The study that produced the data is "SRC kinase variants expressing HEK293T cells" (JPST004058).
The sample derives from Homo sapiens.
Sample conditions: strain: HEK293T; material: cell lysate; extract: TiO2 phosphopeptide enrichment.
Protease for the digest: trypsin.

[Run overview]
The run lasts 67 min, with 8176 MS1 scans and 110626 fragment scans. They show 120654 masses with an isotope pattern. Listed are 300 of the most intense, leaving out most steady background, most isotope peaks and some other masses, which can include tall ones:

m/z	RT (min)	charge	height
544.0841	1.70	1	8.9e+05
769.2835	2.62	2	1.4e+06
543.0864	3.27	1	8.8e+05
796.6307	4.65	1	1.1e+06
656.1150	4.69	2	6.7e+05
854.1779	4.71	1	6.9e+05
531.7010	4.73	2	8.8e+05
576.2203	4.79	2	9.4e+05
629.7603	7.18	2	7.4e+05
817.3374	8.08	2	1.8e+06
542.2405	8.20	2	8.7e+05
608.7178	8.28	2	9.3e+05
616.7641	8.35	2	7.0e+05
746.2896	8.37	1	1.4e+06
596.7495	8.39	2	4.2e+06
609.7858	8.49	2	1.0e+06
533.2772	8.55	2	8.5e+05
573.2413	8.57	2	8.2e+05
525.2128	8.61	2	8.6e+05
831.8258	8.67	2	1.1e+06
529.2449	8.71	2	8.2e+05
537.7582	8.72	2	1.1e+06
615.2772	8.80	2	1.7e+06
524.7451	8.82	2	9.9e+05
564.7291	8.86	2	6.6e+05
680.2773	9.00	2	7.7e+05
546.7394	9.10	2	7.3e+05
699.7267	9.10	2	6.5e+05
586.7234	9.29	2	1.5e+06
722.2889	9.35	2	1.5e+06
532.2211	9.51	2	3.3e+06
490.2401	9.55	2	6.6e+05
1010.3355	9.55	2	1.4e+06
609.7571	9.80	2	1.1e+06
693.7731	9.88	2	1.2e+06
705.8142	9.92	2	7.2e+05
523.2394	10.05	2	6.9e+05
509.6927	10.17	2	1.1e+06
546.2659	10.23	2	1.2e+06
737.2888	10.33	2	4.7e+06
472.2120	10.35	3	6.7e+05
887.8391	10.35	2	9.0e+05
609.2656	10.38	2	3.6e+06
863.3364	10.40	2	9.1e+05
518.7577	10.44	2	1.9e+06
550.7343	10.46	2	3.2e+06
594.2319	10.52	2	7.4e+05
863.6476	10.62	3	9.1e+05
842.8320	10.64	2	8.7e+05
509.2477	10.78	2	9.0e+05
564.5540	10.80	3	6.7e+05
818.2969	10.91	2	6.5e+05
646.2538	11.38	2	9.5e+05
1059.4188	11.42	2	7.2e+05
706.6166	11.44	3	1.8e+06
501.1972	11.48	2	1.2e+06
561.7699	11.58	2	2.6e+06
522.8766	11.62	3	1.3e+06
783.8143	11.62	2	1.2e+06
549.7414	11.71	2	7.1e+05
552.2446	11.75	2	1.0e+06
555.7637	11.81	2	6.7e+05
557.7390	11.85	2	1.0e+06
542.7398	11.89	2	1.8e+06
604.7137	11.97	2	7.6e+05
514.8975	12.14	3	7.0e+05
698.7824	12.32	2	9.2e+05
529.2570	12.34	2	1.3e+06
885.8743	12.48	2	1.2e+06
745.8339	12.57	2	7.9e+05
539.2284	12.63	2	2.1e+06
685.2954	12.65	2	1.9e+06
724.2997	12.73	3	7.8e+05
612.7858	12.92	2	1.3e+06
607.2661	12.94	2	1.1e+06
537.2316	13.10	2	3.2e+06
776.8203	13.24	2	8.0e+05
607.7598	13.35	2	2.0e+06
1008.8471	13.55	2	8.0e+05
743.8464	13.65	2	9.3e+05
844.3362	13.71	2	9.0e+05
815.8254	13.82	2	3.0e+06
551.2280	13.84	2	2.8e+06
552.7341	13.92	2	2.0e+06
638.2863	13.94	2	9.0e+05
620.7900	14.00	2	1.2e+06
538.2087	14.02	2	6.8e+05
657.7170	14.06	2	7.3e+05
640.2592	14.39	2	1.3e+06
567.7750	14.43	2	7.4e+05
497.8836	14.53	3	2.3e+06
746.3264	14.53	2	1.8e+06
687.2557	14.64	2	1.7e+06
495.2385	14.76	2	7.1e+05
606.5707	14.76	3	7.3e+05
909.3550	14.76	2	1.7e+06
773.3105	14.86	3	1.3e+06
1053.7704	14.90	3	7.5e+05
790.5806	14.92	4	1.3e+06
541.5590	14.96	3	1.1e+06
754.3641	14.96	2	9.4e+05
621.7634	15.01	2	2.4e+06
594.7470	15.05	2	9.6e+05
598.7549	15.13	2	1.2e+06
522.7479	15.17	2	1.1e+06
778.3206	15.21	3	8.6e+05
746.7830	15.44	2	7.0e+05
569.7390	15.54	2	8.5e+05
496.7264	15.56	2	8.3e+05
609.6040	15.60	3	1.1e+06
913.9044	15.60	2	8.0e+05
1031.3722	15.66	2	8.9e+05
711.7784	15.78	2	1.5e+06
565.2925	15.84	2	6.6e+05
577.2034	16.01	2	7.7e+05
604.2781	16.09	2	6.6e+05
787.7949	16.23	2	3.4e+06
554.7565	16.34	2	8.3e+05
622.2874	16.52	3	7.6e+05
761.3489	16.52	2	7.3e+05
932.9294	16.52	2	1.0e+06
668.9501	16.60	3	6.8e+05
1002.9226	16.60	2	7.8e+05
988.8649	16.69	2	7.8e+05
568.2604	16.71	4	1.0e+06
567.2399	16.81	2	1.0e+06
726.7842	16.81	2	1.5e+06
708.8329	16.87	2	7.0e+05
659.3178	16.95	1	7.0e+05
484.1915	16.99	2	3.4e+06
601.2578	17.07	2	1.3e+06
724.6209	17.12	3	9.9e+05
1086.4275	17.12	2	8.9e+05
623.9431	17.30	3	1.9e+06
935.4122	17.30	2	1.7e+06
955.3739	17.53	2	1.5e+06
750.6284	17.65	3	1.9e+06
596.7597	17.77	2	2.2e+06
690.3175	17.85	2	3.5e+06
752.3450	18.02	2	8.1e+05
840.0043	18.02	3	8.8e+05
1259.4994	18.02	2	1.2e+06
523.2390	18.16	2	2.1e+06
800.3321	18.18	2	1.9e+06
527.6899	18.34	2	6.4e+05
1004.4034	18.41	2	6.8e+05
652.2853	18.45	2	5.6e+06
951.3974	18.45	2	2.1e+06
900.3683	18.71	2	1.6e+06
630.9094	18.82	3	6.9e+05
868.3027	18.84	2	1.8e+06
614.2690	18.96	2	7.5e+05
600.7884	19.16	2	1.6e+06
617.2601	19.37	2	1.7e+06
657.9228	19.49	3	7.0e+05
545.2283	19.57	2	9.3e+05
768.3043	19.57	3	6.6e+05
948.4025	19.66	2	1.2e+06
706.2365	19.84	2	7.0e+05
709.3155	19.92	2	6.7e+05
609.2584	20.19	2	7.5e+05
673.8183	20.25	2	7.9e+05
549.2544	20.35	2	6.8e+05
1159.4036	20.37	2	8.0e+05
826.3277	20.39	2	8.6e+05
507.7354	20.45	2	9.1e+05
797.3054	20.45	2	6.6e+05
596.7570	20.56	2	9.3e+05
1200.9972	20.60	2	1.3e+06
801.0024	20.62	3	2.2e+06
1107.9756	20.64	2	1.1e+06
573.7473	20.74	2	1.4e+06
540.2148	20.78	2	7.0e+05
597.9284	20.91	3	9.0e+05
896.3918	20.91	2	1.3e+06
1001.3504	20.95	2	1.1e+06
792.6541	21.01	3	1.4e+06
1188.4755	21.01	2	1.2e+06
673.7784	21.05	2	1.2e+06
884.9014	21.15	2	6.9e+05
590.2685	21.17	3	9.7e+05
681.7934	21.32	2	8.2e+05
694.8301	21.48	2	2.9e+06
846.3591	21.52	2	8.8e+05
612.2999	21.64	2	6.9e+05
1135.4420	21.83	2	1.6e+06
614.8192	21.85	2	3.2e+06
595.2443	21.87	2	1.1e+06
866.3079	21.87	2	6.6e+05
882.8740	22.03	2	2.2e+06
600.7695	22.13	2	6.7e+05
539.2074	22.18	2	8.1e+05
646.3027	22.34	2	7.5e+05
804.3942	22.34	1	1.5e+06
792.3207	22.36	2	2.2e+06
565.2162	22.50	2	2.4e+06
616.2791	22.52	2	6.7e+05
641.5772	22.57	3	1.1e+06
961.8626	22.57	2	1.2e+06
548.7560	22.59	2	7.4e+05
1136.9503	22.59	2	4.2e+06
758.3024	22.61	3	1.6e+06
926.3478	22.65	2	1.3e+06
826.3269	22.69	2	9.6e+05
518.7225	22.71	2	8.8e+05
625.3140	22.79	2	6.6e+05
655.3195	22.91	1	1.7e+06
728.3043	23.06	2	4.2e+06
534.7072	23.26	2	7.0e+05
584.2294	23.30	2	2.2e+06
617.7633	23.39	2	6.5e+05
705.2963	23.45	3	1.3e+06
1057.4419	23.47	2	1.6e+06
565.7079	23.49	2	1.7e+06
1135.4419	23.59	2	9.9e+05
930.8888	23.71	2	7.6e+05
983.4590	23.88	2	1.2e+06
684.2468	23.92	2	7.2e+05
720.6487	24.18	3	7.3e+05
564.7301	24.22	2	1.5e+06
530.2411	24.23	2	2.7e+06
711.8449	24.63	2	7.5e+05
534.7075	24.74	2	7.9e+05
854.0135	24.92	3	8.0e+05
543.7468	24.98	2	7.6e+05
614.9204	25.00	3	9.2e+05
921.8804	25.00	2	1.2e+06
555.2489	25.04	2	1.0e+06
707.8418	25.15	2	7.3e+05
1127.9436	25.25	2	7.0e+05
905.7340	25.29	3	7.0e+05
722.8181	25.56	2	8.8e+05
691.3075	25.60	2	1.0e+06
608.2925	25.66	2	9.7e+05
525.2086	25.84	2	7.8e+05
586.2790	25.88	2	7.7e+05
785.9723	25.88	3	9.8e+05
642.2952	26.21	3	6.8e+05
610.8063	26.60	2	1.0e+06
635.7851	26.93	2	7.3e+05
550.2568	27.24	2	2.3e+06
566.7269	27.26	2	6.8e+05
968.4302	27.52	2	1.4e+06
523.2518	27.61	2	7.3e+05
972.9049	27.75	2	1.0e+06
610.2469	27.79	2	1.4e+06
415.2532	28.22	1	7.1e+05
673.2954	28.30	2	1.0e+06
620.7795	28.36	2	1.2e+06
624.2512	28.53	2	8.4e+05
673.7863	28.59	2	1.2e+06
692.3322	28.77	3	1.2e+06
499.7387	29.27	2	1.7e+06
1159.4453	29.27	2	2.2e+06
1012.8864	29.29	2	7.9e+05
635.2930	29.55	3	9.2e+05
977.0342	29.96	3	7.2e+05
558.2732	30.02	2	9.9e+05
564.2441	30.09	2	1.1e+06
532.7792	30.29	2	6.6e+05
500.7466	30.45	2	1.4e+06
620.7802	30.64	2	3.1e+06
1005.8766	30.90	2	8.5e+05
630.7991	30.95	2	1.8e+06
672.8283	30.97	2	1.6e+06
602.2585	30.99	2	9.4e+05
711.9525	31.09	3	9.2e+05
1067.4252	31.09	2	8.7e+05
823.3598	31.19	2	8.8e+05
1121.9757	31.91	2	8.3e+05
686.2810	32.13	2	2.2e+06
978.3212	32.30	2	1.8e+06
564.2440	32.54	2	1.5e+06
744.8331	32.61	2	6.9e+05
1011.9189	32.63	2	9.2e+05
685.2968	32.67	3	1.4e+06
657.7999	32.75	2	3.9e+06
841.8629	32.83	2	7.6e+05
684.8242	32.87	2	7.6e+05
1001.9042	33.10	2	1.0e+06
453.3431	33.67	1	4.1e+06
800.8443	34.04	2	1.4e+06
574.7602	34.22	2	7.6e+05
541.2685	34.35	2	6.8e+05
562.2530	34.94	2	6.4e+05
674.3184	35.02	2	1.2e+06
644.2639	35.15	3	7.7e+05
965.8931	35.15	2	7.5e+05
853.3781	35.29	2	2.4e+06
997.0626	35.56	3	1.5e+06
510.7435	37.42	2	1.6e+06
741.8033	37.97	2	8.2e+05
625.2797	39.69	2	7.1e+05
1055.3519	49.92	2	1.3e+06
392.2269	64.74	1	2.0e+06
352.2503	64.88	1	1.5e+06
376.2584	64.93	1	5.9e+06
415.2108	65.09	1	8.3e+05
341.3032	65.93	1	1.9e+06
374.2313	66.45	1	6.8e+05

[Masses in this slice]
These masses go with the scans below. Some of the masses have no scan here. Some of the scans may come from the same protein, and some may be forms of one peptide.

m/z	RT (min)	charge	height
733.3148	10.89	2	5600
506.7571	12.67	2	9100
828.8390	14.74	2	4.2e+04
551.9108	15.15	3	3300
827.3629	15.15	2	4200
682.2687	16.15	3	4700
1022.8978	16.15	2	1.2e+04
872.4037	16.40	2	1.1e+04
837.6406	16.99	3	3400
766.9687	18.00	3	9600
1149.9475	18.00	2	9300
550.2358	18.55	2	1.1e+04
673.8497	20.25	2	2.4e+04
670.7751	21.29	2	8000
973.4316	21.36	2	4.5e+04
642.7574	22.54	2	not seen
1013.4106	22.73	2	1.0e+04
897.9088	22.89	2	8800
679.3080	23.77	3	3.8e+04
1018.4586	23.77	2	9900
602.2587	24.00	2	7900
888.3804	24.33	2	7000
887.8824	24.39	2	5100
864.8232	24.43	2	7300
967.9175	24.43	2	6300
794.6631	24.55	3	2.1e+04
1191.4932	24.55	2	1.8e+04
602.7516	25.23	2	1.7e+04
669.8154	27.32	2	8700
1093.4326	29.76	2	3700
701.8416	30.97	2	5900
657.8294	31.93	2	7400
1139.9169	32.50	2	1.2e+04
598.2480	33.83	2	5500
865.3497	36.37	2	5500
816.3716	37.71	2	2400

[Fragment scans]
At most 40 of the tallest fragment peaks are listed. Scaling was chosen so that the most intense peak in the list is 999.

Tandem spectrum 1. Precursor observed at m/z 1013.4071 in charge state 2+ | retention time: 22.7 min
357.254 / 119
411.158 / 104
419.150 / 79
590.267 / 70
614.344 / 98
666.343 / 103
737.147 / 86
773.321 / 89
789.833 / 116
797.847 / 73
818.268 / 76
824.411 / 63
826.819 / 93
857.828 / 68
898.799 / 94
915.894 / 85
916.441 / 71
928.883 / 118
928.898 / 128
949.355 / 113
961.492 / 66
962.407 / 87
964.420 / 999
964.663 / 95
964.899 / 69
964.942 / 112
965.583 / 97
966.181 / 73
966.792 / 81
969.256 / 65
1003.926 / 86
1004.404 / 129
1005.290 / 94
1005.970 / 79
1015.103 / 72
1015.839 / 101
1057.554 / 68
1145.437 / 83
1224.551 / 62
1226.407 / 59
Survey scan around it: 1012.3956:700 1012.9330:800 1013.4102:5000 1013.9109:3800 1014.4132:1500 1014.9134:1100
Fragment annotation: 964.420: parent-H3PO4++ | 1004.404: parent-H2O++ | 357.254: y3+ | 614.344: y6+ | 797.847: y15-H2O++ | 1057.554: y10+ | 969.256: b8+ | 1224.551: y11+ | 1226.407: b10+
Proposed sequence: VAY[Phospho]EGSDS[Phospho]EKGEGAEPLK (prob. 50%) or VAYEGS[Phospho]DS[Phospho]EKGEGAEPLK (prob. 35%)
The peaks do not settle the modification site.

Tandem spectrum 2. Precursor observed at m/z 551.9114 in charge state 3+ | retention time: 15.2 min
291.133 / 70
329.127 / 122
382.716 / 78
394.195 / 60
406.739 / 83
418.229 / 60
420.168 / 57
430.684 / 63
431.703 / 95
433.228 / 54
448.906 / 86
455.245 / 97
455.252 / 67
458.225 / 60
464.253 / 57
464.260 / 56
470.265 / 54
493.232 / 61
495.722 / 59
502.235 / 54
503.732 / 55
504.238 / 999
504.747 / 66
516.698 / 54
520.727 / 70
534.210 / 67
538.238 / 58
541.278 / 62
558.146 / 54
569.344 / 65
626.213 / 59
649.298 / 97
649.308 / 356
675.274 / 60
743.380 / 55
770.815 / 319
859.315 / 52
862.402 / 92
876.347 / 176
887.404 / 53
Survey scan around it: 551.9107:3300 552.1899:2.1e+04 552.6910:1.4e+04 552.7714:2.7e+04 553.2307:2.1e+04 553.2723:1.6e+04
Fragment annotation: 649.308: y11++ | 770.815: y12++ | 329.127: a2+ | 516.698: b8++ | 433.228: y7++
Proposed sequence: LY[Phospho]SSEESRPYTNK (prob. 85%)

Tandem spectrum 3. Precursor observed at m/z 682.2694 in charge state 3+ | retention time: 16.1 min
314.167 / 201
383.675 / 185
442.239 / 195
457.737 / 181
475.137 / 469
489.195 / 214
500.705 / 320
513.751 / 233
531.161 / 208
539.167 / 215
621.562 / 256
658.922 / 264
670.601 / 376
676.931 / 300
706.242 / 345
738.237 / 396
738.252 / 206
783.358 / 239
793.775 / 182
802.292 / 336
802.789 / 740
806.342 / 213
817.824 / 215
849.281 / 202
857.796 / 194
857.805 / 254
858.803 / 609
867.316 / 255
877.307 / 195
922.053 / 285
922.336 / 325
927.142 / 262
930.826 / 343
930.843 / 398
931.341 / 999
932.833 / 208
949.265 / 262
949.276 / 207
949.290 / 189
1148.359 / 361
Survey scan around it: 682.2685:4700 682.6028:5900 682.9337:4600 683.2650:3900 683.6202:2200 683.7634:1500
Fragment annotation: 475.137: y5++ | 930.843: y13++ | 738.237: y10++ | 1148.359: y7+ | 706.242: y4+ | 802.292: y11++ | 922.336: y13-NH3++ | 949.265: y5+ | 857.805: y12-NH3++ | 539.167: y6++ | 314.167: b3+ | 793.775: y11-NH3++
Proposed sequence: ALEQKPDDAQY[Phospho]Y[Phospho]C[Carbamidomethyl]QR (prob. 99%)

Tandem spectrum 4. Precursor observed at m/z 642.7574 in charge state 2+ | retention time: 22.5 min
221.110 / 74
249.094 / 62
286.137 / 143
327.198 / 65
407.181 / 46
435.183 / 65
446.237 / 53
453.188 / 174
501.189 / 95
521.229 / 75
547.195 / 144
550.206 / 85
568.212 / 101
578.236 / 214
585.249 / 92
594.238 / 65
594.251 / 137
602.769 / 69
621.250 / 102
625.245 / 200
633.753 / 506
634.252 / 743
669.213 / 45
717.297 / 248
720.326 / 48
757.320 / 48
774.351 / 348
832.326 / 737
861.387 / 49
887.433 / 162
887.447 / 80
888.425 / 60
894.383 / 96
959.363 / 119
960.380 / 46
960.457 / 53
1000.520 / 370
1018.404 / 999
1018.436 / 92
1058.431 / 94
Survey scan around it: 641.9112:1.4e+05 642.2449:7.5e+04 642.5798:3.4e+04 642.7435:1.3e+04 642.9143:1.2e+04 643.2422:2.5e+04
Fragment annotation: 1018.404: y7+ | 634.252: parent-NH3++ | 832.326: y6+ | 633.753: parent-H2O++ | 717.297: y5+ | 578.236: y8++ | 453.188: b3+ | 547.195: y3+ | 621.250: b5-H2O+ | 568.212: b4+ | 501.189: y7-NH3++ | 550.206: b4-H2O+ | 435.183: b3-H2O+
Proposed sequence: EHWDAVY[Phospho]ER (prob. 99%)

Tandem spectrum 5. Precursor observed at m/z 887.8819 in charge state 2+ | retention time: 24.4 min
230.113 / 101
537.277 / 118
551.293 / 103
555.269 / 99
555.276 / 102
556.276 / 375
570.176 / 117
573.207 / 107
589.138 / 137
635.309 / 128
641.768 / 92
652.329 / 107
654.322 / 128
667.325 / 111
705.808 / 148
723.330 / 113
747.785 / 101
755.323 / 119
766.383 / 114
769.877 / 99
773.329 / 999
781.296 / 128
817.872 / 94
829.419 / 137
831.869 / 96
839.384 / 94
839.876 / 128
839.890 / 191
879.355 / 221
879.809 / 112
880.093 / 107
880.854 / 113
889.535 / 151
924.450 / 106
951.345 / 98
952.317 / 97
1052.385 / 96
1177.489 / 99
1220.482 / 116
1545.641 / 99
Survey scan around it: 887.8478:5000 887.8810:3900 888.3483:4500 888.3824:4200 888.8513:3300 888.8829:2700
Fragment annotation: 773.329: y13++ | 635.309: b6-NH3+ | 1220.482: y10+ | 652.329: b6+ | 555.276: b5+ | 230.113: b2+ | 1545.641: y13+ | 951.345: y7+ | 1052.385: y8+
Proposed sequence: TQPDLPATTY[Phospho]DSETR (prob. 90%)

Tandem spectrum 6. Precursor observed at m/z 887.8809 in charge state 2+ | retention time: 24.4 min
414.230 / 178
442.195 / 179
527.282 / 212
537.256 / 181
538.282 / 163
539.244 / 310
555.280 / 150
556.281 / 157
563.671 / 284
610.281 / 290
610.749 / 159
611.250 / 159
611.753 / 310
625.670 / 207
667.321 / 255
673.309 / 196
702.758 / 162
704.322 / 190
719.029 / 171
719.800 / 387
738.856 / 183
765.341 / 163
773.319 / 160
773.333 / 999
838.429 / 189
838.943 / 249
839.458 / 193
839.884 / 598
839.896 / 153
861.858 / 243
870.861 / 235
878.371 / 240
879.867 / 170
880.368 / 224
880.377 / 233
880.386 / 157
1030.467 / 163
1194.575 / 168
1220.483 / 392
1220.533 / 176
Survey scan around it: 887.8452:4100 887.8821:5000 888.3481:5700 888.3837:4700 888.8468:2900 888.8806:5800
Fragment annotation: 773.333: y13++ | 1220.483: y10+ | 527.282: a5+ | 442.195: b4+ | 610.749: y10++ | 611.250: y10++ iso1 | 555.280: b5+
Proposed sequence: TQPDLPATTY[Phospho]DSETR (prob. 45%) or TQPDLPATTYDS[Phospho]ETR (prob. 5%)
The peaks do not settle the modification site.

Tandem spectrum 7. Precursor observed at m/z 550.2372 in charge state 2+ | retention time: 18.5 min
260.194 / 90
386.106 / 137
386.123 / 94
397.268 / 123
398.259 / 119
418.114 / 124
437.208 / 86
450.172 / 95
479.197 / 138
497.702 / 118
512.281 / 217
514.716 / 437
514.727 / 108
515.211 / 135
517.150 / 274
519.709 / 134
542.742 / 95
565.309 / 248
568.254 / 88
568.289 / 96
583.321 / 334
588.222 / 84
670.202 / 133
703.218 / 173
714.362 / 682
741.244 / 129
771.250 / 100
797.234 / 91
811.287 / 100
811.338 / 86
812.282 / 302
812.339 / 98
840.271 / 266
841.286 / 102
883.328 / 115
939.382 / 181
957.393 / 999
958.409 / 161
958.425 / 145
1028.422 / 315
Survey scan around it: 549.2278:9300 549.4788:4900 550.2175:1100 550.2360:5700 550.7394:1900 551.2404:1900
Fragment annotation: 957.393: y7+ | 714.362: y6+ | 514.716: y8++ | 583.321: y5+ | 1028.422: y8+ | 812.282: a7+ | 517.150: b4+ | 840.271: b7+ | 565.309: y5-H2O+ | 512.281: y4+ | 939.382: y7-H2O+ | 703.218: b6+ | 479.197: y7++ | 386.106: b3+ | 260.194: y2+
Proposed sequence: AAY[Phospho]MADHLK (prob. 99%)

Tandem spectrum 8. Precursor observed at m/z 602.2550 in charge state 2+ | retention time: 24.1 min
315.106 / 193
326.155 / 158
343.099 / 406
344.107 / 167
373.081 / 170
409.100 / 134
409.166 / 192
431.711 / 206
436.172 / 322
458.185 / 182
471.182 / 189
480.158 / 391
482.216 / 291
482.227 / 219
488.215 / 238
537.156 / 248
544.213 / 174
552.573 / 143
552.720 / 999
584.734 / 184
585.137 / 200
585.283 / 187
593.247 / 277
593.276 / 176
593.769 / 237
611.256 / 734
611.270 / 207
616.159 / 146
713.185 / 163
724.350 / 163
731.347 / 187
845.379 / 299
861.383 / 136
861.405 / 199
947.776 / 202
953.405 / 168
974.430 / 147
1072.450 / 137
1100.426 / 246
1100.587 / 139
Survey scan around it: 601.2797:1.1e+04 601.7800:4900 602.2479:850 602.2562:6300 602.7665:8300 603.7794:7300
Fragment annotation: 552.720: y7++ | 611.256: y4+ | 343.099: b2+ | 480.158: b3+ | 482.216: y3+ | 593.247: b4+ | 861.405: y6+ | 315.106: a2+ | 544.213: y7-NH3++ | 724.350: y5+
Proposed sequence: VY[Phospho]HIEC[Carbamidomethyl]FR (prob. 99%)

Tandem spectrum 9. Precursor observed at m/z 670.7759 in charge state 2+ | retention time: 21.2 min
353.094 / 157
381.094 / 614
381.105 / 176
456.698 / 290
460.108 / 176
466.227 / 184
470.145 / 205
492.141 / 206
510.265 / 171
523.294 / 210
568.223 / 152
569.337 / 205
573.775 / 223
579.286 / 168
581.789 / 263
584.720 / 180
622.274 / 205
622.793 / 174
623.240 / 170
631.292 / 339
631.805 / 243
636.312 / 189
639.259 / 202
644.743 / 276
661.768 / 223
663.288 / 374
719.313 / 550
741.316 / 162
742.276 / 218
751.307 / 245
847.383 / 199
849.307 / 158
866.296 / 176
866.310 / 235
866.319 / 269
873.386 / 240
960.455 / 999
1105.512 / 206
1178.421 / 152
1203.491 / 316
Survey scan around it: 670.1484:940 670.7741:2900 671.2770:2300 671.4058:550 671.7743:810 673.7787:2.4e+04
Fragment annotation: 960.455: y7+ | 381.094: b2+ | 719.313: y5+ | 1203.491: y8+ | 866.310: b6+ | 661.768: parent-H2O++ | 847.383: y6+
Proposed sequence: HY[Phospho]IQEDNWR (prob. 99%)

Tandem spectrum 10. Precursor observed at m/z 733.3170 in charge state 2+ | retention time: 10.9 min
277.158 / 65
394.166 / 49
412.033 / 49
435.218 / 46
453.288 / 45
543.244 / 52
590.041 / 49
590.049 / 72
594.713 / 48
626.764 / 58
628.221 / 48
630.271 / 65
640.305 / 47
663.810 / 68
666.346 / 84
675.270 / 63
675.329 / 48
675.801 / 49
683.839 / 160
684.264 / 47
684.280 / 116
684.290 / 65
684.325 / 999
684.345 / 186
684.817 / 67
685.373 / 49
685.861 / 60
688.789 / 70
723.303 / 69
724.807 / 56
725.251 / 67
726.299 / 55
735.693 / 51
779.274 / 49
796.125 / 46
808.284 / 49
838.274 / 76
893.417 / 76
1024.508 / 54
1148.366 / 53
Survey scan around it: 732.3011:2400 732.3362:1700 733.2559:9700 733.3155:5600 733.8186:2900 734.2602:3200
Fragment annotation: 684.325: parent-H3PO4++ | 630.271: b5+ | 724.807: parent-NH3++
Proposed sequence: KENEEEPQS[Phospho]APK (prob. 60%)

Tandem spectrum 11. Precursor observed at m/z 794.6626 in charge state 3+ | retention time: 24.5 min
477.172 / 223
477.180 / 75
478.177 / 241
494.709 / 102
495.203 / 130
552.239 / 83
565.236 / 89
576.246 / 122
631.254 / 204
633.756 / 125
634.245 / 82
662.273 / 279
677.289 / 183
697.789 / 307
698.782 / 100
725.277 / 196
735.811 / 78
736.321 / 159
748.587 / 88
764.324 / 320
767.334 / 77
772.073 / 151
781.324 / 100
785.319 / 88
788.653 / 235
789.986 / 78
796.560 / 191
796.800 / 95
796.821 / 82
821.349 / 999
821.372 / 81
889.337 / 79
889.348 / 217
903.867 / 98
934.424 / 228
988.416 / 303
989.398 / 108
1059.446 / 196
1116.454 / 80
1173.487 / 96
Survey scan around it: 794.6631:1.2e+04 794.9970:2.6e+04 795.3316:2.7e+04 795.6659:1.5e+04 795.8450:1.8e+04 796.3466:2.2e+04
Fragment annotation: 821.349: y7+ | 764.324: y6+ | 697.789: y13++ | 988.416: b8+ | 662.273: y12++ | 788.653: parent-H2O+++ | 934.424: y8+ | 477.172: y3+ | 631.254: b5+ | 1059.446: b9+ | 677.289: y5+ | 633.756: y11++ | 576.246: y4+ | 494.709: b8++ | 781.324: b14++ | 903.867: b17++ | 1173.487: b11+ | 1116.454: b10+ | 889.337: b7+
Proposed sequence: DKEEEEEVAGGDC[Carbamidomethyl]IGSTVY[Phospho]SK (prob. 99%)

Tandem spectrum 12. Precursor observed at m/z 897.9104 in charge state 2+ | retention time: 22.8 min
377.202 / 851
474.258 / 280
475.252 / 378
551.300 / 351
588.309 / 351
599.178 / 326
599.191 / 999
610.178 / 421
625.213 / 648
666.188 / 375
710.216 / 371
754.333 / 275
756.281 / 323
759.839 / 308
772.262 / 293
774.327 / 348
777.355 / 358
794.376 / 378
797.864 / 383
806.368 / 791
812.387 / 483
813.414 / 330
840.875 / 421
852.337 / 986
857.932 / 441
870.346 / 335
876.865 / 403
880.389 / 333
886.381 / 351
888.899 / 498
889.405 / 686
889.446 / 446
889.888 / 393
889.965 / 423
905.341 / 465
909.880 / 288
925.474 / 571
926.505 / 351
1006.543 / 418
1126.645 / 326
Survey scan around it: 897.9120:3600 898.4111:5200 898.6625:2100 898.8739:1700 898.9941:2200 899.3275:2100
Fragment annotation: 852.337: b7-H2O+ | 889.405: parent-NH3++ | 925.474: y7+ | 888.899: parent-H2O++ | 812.387: y6+ | 794.376: y6-H2O+ | 870.346: b7+
Proposed sequence: DEDFYSILSLNS[Phospho]RR (prob. 35%) or DEDFYSILS[Phospho]LNSRR (prob. 20%)
The peaks do not settle the modification site.

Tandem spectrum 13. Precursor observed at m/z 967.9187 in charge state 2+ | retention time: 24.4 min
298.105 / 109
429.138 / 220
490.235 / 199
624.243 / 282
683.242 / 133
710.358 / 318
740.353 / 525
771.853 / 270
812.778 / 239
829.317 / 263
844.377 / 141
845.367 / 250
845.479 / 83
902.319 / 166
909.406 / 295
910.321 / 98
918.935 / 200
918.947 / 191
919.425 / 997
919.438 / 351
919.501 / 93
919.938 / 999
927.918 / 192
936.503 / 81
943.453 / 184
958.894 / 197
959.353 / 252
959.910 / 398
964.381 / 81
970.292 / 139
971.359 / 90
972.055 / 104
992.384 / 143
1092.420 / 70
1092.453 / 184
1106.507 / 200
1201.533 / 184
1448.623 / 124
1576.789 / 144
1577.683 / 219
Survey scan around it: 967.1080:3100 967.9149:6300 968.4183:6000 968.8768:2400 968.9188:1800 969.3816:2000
Fragment annotation: 919.438: parent-H3PO4++ iso1 | 829.317: b7+ | 429.138: y3+ | 918.935: parent-H3PO4++ | 1106.507: y9+ | 958.894: parent-H2O++ | 943.453: y8+ | 992.384: b8+ | 844.377: y7+ | 683.242: b6-NH3+ | 845.479: y8-H3PO4+ | 964.381: a8+
Proposed sequence: TEQPDEEYVSSKLS[Phospho]DK (prob. 55%) or TEQPDEEYVSS[Phospho]KLSDK (prob. 25%) or TEQPDEEYVS[Phospho]SKLSDK (prob. 10%)
The peaks do not settle the modification site.

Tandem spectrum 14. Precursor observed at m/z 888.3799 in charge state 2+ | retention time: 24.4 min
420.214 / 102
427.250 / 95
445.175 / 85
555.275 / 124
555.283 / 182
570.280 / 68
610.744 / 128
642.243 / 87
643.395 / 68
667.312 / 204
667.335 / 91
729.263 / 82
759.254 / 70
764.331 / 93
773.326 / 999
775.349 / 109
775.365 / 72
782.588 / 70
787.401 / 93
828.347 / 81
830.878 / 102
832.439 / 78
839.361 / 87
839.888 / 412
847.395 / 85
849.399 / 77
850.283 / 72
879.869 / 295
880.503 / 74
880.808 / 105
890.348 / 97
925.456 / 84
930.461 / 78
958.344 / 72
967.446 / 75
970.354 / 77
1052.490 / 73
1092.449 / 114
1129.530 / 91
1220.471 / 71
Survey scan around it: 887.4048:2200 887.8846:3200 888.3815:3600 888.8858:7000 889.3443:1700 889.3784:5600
Fragment annotation: nothing assigned
Proposed sequence: none found

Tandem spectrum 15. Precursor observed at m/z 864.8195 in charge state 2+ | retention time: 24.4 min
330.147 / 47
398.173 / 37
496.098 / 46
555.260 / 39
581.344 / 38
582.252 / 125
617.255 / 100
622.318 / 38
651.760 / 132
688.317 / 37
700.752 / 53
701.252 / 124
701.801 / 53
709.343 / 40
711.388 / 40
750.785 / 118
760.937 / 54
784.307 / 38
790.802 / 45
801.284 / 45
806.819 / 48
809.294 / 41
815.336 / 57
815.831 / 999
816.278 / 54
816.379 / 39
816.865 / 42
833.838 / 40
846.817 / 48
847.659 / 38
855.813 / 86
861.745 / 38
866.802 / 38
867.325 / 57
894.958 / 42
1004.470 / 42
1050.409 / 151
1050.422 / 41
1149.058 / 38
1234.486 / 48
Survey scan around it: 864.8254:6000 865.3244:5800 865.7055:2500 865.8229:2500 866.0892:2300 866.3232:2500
Fragment annotation: 815.831: parent-H3PO4++ | 651.760: y11-H3PO4++ | 582.252: b7-H3PO4+ | 617.255: y10++ | 855.813: parent-H2O++ | 700.752: y11++ | 398.173: b5-H3PO4+
Proposed sequence: GGDVS[Phospho]PSPYSSSS[Phospho]WR (prob. 10%) or GGDVS[Phospho]PSPYSSS[Phospho]SWR (prob. 10%) or GGDVS[Phospho]PSPY[Phospho]SSSSWR (prob. 10%) or GGDVS[Phospho]PSPYSS[Phospho]SSWR (prob. 10%)
The peaks do not settle the modification site.

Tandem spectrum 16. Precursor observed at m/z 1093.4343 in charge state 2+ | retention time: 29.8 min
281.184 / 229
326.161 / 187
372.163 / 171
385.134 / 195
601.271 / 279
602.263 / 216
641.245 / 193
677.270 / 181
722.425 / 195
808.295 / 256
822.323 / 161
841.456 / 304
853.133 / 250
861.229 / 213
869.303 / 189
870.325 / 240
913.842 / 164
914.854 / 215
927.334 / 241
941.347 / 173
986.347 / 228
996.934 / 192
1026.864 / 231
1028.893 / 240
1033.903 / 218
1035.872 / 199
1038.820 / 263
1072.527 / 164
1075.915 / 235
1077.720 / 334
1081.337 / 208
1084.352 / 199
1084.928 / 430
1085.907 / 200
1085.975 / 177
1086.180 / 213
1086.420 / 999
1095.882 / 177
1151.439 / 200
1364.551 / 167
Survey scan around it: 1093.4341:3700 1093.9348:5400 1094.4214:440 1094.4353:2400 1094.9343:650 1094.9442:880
Fragment annotation: 1084.928: parent-NH3++ | 1028.893: y17++ | 677.270: b6+ | 1364.551: b13+ | 913.842: y15++ | 822.323: y5+
Proposed sequence: EMVEGMGGTQSEQY[Phospho]QEFR (prob. 60%)

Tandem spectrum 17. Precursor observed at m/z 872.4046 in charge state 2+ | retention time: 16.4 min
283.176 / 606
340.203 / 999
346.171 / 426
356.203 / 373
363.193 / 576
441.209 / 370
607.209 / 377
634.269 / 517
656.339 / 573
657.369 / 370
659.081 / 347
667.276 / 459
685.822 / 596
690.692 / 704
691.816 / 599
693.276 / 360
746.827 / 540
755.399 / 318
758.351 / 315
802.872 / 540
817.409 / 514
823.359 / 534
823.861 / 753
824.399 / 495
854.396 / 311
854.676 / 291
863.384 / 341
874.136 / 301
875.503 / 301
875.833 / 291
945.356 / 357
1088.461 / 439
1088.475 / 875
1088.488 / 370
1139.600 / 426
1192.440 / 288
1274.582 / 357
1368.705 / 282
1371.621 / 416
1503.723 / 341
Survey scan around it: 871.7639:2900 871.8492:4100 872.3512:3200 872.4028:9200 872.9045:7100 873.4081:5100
Fragment annotation: 685.822: y12++ | 363.193: y3+ | 656.339: b8+ | 746.827: b15-H2O++ | 1088.461: y9+ | 863.384: parent-H2O++
Proposed sequence: AASSGPGKPSGLQY[Phospho]ESK (prob. 40%) or AASSGPGKPS[Phospho]GLQYESK (prob. 10%) or AASSGPGKPSGLQYES[Phospho]K (prob. 10%)
The peaks do not settle the modification site.

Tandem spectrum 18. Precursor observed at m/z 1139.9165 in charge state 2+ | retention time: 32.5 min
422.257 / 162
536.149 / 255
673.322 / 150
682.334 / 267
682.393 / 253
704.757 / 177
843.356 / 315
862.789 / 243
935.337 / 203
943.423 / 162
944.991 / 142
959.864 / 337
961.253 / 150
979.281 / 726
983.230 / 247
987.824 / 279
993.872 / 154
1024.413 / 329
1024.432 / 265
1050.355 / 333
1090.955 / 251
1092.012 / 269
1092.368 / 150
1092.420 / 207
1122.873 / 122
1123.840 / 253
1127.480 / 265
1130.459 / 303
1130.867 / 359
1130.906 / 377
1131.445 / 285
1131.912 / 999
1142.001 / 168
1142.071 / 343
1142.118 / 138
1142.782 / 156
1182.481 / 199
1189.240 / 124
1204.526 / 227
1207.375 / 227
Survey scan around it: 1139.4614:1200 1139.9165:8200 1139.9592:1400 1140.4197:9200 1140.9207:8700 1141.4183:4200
Fragment annotation: 979.281: b7+ | 1130.906: parent-H2O++ | 959.864: y14++ | 682.334: y5+ | 1090.955: parent-H3PO4++ | 1207.375: b9+ | 943.423: y7+ | 961.253: b7-H2O+ | 1092.368: b8+
Proposed sequence: C[Carbamidomethyl]AEC[Carbamidomethyl]SQY[Phospho]LDETC[Carbamidomethyl]TC[Carbamidomethyl]FVR (prob. 90%)

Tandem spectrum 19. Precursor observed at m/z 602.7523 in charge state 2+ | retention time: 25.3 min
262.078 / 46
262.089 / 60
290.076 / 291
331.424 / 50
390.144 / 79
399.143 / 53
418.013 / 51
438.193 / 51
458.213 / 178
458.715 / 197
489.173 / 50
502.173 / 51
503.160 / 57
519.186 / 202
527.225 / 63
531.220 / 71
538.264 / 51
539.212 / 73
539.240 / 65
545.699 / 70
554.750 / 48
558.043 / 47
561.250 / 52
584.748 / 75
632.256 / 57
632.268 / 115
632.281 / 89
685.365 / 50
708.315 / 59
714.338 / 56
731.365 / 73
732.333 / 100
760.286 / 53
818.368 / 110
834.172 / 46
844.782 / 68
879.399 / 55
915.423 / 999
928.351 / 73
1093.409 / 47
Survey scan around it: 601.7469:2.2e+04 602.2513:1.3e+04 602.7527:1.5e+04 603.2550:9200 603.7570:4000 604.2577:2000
Fragment annotation: 915.423: y7+ | 290.076: b2+ | 519.186: y3+ | 458.715: y7++ iso1 | 458.213: y7++ | 632.268: y4+ | 818.368: y6+ | 390.144: y2+ | 262.089: a2+
Proposed sequence: EC[Carbamidomethyl]PSVLEY[Phospho]K (prob. 99%)

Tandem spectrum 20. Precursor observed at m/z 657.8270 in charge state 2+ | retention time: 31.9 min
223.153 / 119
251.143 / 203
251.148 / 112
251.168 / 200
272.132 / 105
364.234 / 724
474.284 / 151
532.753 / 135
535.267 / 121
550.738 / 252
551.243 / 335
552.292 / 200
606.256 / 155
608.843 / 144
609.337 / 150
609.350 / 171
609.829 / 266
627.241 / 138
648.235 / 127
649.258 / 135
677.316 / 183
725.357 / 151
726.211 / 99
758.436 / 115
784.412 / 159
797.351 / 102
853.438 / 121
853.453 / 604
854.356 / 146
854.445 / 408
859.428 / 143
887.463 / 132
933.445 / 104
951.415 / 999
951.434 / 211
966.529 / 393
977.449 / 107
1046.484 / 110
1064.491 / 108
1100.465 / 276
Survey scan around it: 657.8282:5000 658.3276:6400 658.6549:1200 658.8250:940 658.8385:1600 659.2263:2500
Fragment annotation: 951.415: y9+ | 364.234: b3+ | 966.529: y10-H3PO4+ | 552.292: y11-H3PO4++ | 609.350: parent-H3PO4++ iso1 | 854.356: y8+ | 608.843: parent-H3PO4++ | 627.241: y5+ | 532.753: y10++ | 853.438: y9-H3PO4+ | 223.153: a2+ | 251.148: b2+ | 1046.484: y10-H2O+ | 1064.491: y10+ | 797.351: y7+
Proposed sequence: IHIPGGLS[Phospho]PESK (prob. 55%) or IHIPGGLSPES[Phospho]K (prob. 45%)
The peaks do not settle the modification site.

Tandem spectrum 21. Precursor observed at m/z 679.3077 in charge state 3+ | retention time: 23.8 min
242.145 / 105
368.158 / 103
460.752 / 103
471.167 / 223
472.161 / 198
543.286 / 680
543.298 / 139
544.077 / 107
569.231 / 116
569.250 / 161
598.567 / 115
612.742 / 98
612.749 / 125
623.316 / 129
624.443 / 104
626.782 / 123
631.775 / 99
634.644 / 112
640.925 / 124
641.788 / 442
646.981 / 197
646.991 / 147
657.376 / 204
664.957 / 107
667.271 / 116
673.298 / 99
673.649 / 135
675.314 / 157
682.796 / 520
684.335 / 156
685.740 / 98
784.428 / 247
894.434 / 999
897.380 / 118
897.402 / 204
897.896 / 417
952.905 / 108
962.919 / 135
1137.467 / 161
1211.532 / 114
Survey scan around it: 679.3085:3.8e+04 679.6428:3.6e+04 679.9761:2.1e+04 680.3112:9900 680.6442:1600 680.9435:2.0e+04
Fragment annotation: 543.286: y5+ | 641.788: b14-H3PO4++ | 897.896: y18++ iso1 | 784.428: y8+ | 897.402: y18++ | 675.314: y14++ | 1211.532: b13-H3PO4+ | 952.905: y19-H2O++ | 673.298: parent-H2O+++
Proposed sequence: LEDEEARGS[Phospho]GGAGALPEAAR (prob. 90%)

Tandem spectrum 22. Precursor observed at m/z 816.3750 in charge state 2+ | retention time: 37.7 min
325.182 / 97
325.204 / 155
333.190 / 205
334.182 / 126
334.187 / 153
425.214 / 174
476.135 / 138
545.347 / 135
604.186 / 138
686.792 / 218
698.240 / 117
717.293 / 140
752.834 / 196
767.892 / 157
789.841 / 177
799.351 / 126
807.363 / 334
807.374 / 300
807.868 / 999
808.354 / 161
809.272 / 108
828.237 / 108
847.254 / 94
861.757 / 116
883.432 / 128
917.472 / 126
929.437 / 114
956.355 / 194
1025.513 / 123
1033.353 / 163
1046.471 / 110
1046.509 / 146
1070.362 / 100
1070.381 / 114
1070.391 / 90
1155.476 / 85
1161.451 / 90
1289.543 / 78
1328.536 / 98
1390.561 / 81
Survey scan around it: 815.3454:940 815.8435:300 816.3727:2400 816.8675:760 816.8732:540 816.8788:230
Fragment annotation: 807.868: parent-NH3++ | 807.363: parent-H2O++ | 686.792: y10-H2O++ | 333.190: y2+ | 1046.509: y8+ | 545.347: y4+ | 917.472: y7+ | 698.240: b5-NH3+ | 1070.362: b8-NH3+ | 325.182: b3-H2O+ | 1289.543: y9+
Proposed sequence: QLTY[Phospho]EEQDLVWK (prob. 90%)

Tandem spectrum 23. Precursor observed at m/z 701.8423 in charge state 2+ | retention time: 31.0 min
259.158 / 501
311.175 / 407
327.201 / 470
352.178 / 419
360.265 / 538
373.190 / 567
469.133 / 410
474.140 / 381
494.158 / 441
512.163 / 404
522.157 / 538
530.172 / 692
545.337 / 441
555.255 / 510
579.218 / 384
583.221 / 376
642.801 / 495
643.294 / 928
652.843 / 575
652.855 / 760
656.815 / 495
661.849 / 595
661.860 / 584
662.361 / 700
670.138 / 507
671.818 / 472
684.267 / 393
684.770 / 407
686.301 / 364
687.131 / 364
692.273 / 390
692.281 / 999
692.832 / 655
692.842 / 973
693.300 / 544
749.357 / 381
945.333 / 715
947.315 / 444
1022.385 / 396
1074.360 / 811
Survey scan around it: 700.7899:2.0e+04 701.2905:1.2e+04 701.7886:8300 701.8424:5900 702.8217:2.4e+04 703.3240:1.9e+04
Fragment annotation: 652.855: parent-H3PO4++ | 692.832: parent-H2O++ | 373.190: b3+ | 642.801: y10-NH3++ | 545.337: y5+
Proposed sequence: TRDEY[Phospho]LSLVAR (prob. 35%) or T[Phospho]RDEYLSLVAR (prob. 20%)
The peaks do not settle the modification site.

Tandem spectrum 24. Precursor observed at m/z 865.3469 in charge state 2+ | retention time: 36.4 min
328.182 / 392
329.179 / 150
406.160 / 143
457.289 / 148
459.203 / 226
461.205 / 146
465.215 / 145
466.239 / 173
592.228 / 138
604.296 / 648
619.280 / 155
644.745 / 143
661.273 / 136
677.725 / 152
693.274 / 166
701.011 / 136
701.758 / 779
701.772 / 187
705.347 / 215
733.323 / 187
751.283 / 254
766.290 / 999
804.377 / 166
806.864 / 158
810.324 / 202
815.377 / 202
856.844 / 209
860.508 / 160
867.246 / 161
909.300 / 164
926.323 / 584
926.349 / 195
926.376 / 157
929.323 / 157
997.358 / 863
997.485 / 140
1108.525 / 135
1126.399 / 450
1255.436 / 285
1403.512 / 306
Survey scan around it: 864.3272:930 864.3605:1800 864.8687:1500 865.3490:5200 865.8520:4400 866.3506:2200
Fragment annotation: 766.290: y5+ | 997.358: y7+ | 701.758: y10++ | 604.296: b5+ | 926.323: y6+ | 1126.399: y8+ | 328.182: b3+ | 1255.436: y9+ | 466.239: y3+ | 804.377: b7+ | 909.300: y6-NH3+ | 406.160: int(FEE)
Proposed sequence: DLVFEEAC[Carbamidomethyl]GY[Phospho]YQR (prob. 95%) or DLVFEEAC[Carbamidomethyl]GYY[Phospho]QR (prob. 5%)
The peaks do not settle the modification site.

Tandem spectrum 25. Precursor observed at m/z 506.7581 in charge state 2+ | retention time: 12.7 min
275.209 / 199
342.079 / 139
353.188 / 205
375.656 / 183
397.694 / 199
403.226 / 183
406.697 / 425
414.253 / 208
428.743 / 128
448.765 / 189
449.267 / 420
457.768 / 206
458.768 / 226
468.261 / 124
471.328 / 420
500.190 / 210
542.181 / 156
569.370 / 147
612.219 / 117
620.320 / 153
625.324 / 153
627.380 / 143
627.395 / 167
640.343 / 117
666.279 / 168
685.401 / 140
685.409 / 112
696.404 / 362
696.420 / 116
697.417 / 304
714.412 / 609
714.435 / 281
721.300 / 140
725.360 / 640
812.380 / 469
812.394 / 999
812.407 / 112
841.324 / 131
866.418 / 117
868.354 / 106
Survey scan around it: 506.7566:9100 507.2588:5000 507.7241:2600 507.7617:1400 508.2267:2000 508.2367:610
Fragment annotation: 812.394: y7+ | 725.360: y6+ | 714.412: y7-H3PO4+ | 406.697: y7++ | 471.328: y4+ | 414.253: y8-H3PO4++ | 457.768: parent-H3PO4++ | 275.209: y2+ | 397.694: y7-H2O++ | 542.181: b5+ | 620.320: y5-H2O+ | 627.380: y6-H3PO4+ | 866.418: b8+
Proposed sequence: SLSSS[Phospho]PVKK (prob. 90%) or SLSS[Phospho]SPVKK (prob. 5%)
The peaks do not settle the modification site.

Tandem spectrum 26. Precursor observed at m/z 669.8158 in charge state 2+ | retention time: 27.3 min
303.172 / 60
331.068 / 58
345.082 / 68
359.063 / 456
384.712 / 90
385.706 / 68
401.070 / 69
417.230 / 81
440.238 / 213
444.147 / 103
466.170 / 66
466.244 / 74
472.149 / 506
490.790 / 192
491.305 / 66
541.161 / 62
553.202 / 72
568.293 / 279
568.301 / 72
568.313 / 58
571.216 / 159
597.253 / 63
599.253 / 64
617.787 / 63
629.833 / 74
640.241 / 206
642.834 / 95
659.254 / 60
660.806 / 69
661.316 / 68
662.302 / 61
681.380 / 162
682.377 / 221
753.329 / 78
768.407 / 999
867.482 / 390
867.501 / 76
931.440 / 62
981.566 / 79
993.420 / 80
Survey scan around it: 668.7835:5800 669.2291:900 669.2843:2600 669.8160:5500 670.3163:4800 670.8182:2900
Fragment annotation: 768.407: y6+ | 472.149: b3+ | 359.063: b2+ | 867.482: y7+ | 568.293: y4+ | 440.238: y3+ | 640.241: b5-H2O+ | 490.790: y8++ | 681.380: y5+ | 571.216: b4+ | 444.147: a3+ | 384.712: y6++ | 753.329: b6-H2O+ | 466.244: int(SLQH) | 553.202: b4-H2O+ | 660.806: parent-H2O++ | 303.172: y2+ | 331.068: a2+
Proposed sequence: DY[Phospho]LVSLQHQR (prob. 99%)

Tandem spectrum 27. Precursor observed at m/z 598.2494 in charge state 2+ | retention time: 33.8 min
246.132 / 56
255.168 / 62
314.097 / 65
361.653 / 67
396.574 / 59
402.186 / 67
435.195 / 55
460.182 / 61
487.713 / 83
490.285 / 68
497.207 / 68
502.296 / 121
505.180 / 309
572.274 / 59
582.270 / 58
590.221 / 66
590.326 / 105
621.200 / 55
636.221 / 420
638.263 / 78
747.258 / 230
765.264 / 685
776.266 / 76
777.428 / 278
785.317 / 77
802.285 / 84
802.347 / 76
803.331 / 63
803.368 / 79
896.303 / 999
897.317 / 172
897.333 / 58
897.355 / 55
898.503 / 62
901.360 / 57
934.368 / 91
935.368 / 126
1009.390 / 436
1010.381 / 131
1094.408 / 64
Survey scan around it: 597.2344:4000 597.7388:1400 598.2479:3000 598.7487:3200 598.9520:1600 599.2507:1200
Fragment annotation: 896.303: y6+ | 765.264: y5+ | 1009.390: y7+ | 636.221: y4+ | 505.180: y3+ | 747.258: y5-H2O+
Proposed sequence: SVLMEMSY[Phospho]R (prob. 99%)

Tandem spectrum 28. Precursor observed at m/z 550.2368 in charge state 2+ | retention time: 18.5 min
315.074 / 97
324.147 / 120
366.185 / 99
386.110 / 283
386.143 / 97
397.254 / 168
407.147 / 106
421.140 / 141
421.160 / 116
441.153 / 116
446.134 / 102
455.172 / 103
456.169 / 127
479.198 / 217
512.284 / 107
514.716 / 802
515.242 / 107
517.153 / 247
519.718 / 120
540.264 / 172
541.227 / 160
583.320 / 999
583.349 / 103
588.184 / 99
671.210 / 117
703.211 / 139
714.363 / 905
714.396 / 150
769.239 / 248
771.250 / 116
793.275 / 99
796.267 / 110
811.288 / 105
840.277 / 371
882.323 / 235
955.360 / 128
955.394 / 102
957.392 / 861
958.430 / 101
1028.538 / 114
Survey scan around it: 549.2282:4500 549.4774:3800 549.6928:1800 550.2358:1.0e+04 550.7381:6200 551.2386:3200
The same precursor as scan 7 and at about the same time. The peaks in common include scan 7's b6+, b7+, y4+, y5+, y6+, y7+, y7++ and y8++.
Fragment annotation: 583.320: y5+ | 714.363: y6+ | 957.392: y7+ | 514.716: y8++ | 840.277: b7+ | 386.110: b3+ | 517.153: b4+ | 479.198: y7++ | 397.254: y3+ | 541.227: parent-H2O++ | 703.211: b6+ | 512.284: y4+ | 455.172: int(MADH) | 588.184: b5+ | 315.074: int(AY[Phospho])
Proposed sequence: AAY[Phospho]MADHLK (prob. 99%)

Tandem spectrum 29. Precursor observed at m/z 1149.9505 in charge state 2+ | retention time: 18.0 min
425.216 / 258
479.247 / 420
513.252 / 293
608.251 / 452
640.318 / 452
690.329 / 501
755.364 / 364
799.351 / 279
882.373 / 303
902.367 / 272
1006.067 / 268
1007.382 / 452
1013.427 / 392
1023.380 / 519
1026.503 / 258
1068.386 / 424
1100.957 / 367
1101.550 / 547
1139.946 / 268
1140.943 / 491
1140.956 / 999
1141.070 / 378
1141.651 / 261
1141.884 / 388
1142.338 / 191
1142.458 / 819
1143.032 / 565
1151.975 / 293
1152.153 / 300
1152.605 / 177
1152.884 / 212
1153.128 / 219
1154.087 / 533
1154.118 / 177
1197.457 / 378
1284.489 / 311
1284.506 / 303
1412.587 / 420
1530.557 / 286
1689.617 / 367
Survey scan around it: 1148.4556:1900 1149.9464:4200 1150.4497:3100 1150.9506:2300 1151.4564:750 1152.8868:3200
Fragment annotation: 1142.458: b11-NH3+ | 1140.943: parent-H2O++ | 1068.386: b20-NH3++ | 479.247: y5+ | 1197.457: y11+ | 1100.957: parent-H3PO4++ | 1689.617: b15+ | 1284.489: y12+ | 1530.557: y14+ | 425.216: b4+
Proposed sequence: VSTHSQEMDSGTEY[Phospho]GMGSSTK (prob. 90%)

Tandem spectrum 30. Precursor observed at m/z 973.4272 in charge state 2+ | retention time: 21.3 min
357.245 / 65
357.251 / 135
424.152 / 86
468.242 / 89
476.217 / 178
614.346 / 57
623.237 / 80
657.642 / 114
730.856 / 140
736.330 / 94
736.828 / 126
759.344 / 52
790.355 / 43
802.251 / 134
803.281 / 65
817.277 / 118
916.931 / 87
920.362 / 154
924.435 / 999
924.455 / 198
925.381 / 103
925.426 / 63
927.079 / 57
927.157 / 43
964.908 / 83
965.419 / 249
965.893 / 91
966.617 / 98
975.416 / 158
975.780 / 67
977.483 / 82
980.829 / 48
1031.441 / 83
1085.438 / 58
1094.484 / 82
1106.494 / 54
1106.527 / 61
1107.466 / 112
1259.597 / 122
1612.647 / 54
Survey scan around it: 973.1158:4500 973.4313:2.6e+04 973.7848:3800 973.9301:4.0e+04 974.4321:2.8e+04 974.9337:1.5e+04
Fragment annotation: 924.435: parent-H3PO4++ | 920.362: b9-H3PO4+ | 357.251: y3+ | 802.251: b7+ | 1259.597: y12+ | 964.908: parent-NH3++ | 614.346: y6+ | 1612.647: y15+
Proposed sequence: VAYEGS[Phospho]DSEKGEGAEPLK (prob. 70%) or VAY[Phospho]EGSDSEKGEGAEPLK (prob. 15%)
The peaks do not settle the modification site.

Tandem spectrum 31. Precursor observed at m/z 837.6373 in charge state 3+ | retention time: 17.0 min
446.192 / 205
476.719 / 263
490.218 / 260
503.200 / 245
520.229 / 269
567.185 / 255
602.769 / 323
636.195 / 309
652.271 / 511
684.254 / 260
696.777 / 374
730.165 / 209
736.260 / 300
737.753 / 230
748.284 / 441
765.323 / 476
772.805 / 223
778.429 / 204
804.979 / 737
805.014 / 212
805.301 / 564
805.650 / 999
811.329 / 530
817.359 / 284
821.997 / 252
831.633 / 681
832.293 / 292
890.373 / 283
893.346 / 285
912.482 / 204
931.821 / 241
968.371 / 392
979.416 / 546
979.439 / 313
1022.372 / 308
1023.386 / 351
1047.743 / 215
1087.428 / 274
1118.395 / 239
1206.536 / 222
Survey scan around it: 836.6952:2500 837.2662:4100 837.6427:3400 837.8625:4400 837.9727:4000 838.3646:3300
Fragment annotation: 804.979: parent-H3PO4+++ | 831.633: parent-H2O+++ | 748.284: y12++ | 636.195: b6-H3PO4+ | 1022.372: y8+ | 736.260: b13-H2O++ | 893.346: y7+ | 520.229: y4+ | 684.254: y11++ | 567.185: b5+ | 503.200: y4-NH3+ | 931.821: b16++ | 1118.395: b19++
Proposed sequence: NGS[Phospho]LDS[Phospho]PGKQDTEEDEEEDEK (prob. 60%) or NGSLDS[Phospho]PGKQDT[Phospho]EEDEEEDEK (prob. 15%) or NGS[Phospho]LDSPGKQDT[Phospho]EEDEEEDEK (prob. 15%)
The peaks do not settle the modification site.

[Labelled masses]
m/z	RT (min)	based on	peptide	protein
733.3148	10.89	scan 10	KENEEEPQS[Phospho]APK (uncertain)	TCEAL1, if the peptide is right
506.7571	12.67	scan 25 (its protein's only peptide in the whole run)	SLSSS[Phospho]PVKK (site uncertain)	CDC42EP4 (rests on one peptide)
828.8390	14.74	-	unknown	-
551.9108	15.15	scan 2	LY[Phospho]SSEESRPYTNK	CDK13
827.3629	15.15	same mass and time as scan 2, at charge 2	LY[Phospho]SSEESRPYTNK	CDK13
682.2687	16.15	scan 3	ALEQKPDDAQY[Phospho]Y[Phospho]C[Carbamidomethyl]QR	SUGT1
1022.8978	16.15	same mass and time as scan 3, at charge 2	ALEQKPDDAQY[Phospho]Y[Phospho]C[Carbamidomethyl]QR	SUGT1
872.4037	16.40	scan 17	AASSGPGKPSGLQY[Phospho]ESK (only a guess)	BICRA, if the peptide is right
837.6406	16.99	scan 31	NGS[Phospho]LDS[Phospho]PGKQDTEEDEEEDEK (site uncertain)	NUDC
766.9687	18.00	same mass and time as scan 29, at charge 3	VSTHSQEMDSGTEY[Phospho]GMGSSTK	TNIK
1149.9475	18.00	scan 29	VSTHSQEMDSGTEY[Phospho]GMGSSTK	TNIK
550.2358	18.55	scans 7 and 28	AAY[Phospho]MADHLK	PATZ1
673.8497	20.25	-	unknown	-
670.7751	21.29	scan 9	HY[Phospho]IQEDNWR	USP28
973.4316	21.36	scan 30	VAYEGS[Phospho]DSEKGEGAEPLK (site uncertain)	NTHL1
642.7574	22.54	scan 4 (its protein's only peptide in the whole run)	EHWDAVY[Phospho]ER	EEF1AKMT2 (rests on one peptide)
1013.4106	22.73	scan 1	VAY[Phospho]EGSDS[Phospho]EKGEGAEPLK (site uncertain)	NTHL1
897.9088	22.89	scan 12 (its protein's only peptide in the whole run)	DEDFYSILSLNS[Phospho]RR (only a guess)	MARCHF10, if the peptide is right (rests on one peptide)
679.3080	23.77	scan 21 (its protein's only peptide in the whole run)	LEDEEARGS[Phospho]GGAGALPEAAR	TARBP1 (rests on one peptide)
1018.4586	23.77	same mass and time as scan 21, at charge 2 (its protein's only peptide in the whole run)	LEDEEARGS[Phospho]GGAGALPEAAR	TARBP1 (rests on one peptide)
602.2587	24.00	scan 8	VY[Phospho]HIEC[Carbamidomethyl]FR	ISL2 (or a close relative)
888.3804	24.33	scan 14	unknown	-
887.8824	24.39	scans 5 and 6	TQPDLPATTY[Phospho]DSETR	RFWD3
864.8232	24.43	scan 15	GGDVS[Phospho]PSPYSSSS[Phospho]WR (only a guess)	CDK13, if the peptide is right
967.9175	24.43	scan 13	TEQPDEEYVSSKLS[Phospho]DK (site uncertain)	GZF1
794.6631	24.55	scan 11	DKEEEEEVAGGDC[Carbamidomethyl]IGSTVY[Phospho]SK	SAAL1
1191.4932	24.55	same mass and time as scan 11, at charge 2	DKEEEEEVAGGDC[Carbamidomethyl]IGSTVY[Phospho]SK	SAAL1
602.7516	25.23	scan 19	EC[Carbamidomethyl]PSVLEY[Phospho]K	PSAT1
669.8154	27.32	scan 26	DY[Phospho]LVSLQHQR	TNIK
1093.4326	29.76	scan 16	EMVEGMGGTQSEQY[Phospho]QEFR (uncertain)	PIK3C3, if the peptide is right
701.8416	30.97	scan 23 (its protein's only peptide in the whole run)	TRDEY[Phospho]LSLVAR (only a guess)	MED15, if the peptide is right (rests on one peptide)
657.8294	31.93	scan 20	IHIPGGLS[Phospho]PESK (site uncertain)	EEFSEC
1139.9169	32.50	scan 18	C[Carbamidomethyl]AEC[Carbamidomethyl]SQY[Phospho]LDETC[Carbamidomethyl]TC[Carbamidomethyl]FVR	ISL2
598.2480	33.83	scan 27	SVLMEMSY[Phospho]R	RFWD3
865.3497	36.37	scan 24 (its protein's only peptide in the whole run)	DLVFEEAC[Carbamidomethyl]GY[Phospho]YQR (site uncertain)	HPS6 (rests on one peptide)
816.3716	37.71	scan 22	QLTY[Phospho]EEQDLVWK	PIK3C3

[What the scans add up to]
- Scans 5 and 27: 2 peptides of E3 ubiquitin-protein ligase RFWD3 (RFWD3, Q6PCD5). These scans cover residues 187-201 and 665-673 of its 774 residues. Scan 6 may belong here too.
- Scans 8 and 18: 2 peptides of Insulin gene enhancer protein ISL-2 (ISL2, Q96A47). These scans cover residues 55-71 and 109-116 of its 359 residues. 1 of the peptides could also come from a close relative.
- Scans 26 and 29: 2 peptides of TRAF2 and NCK-interacting protein kinase (TNIK, Q9UKE5). These scans cover residues 498-507 and 950-970 of its 1360 residues.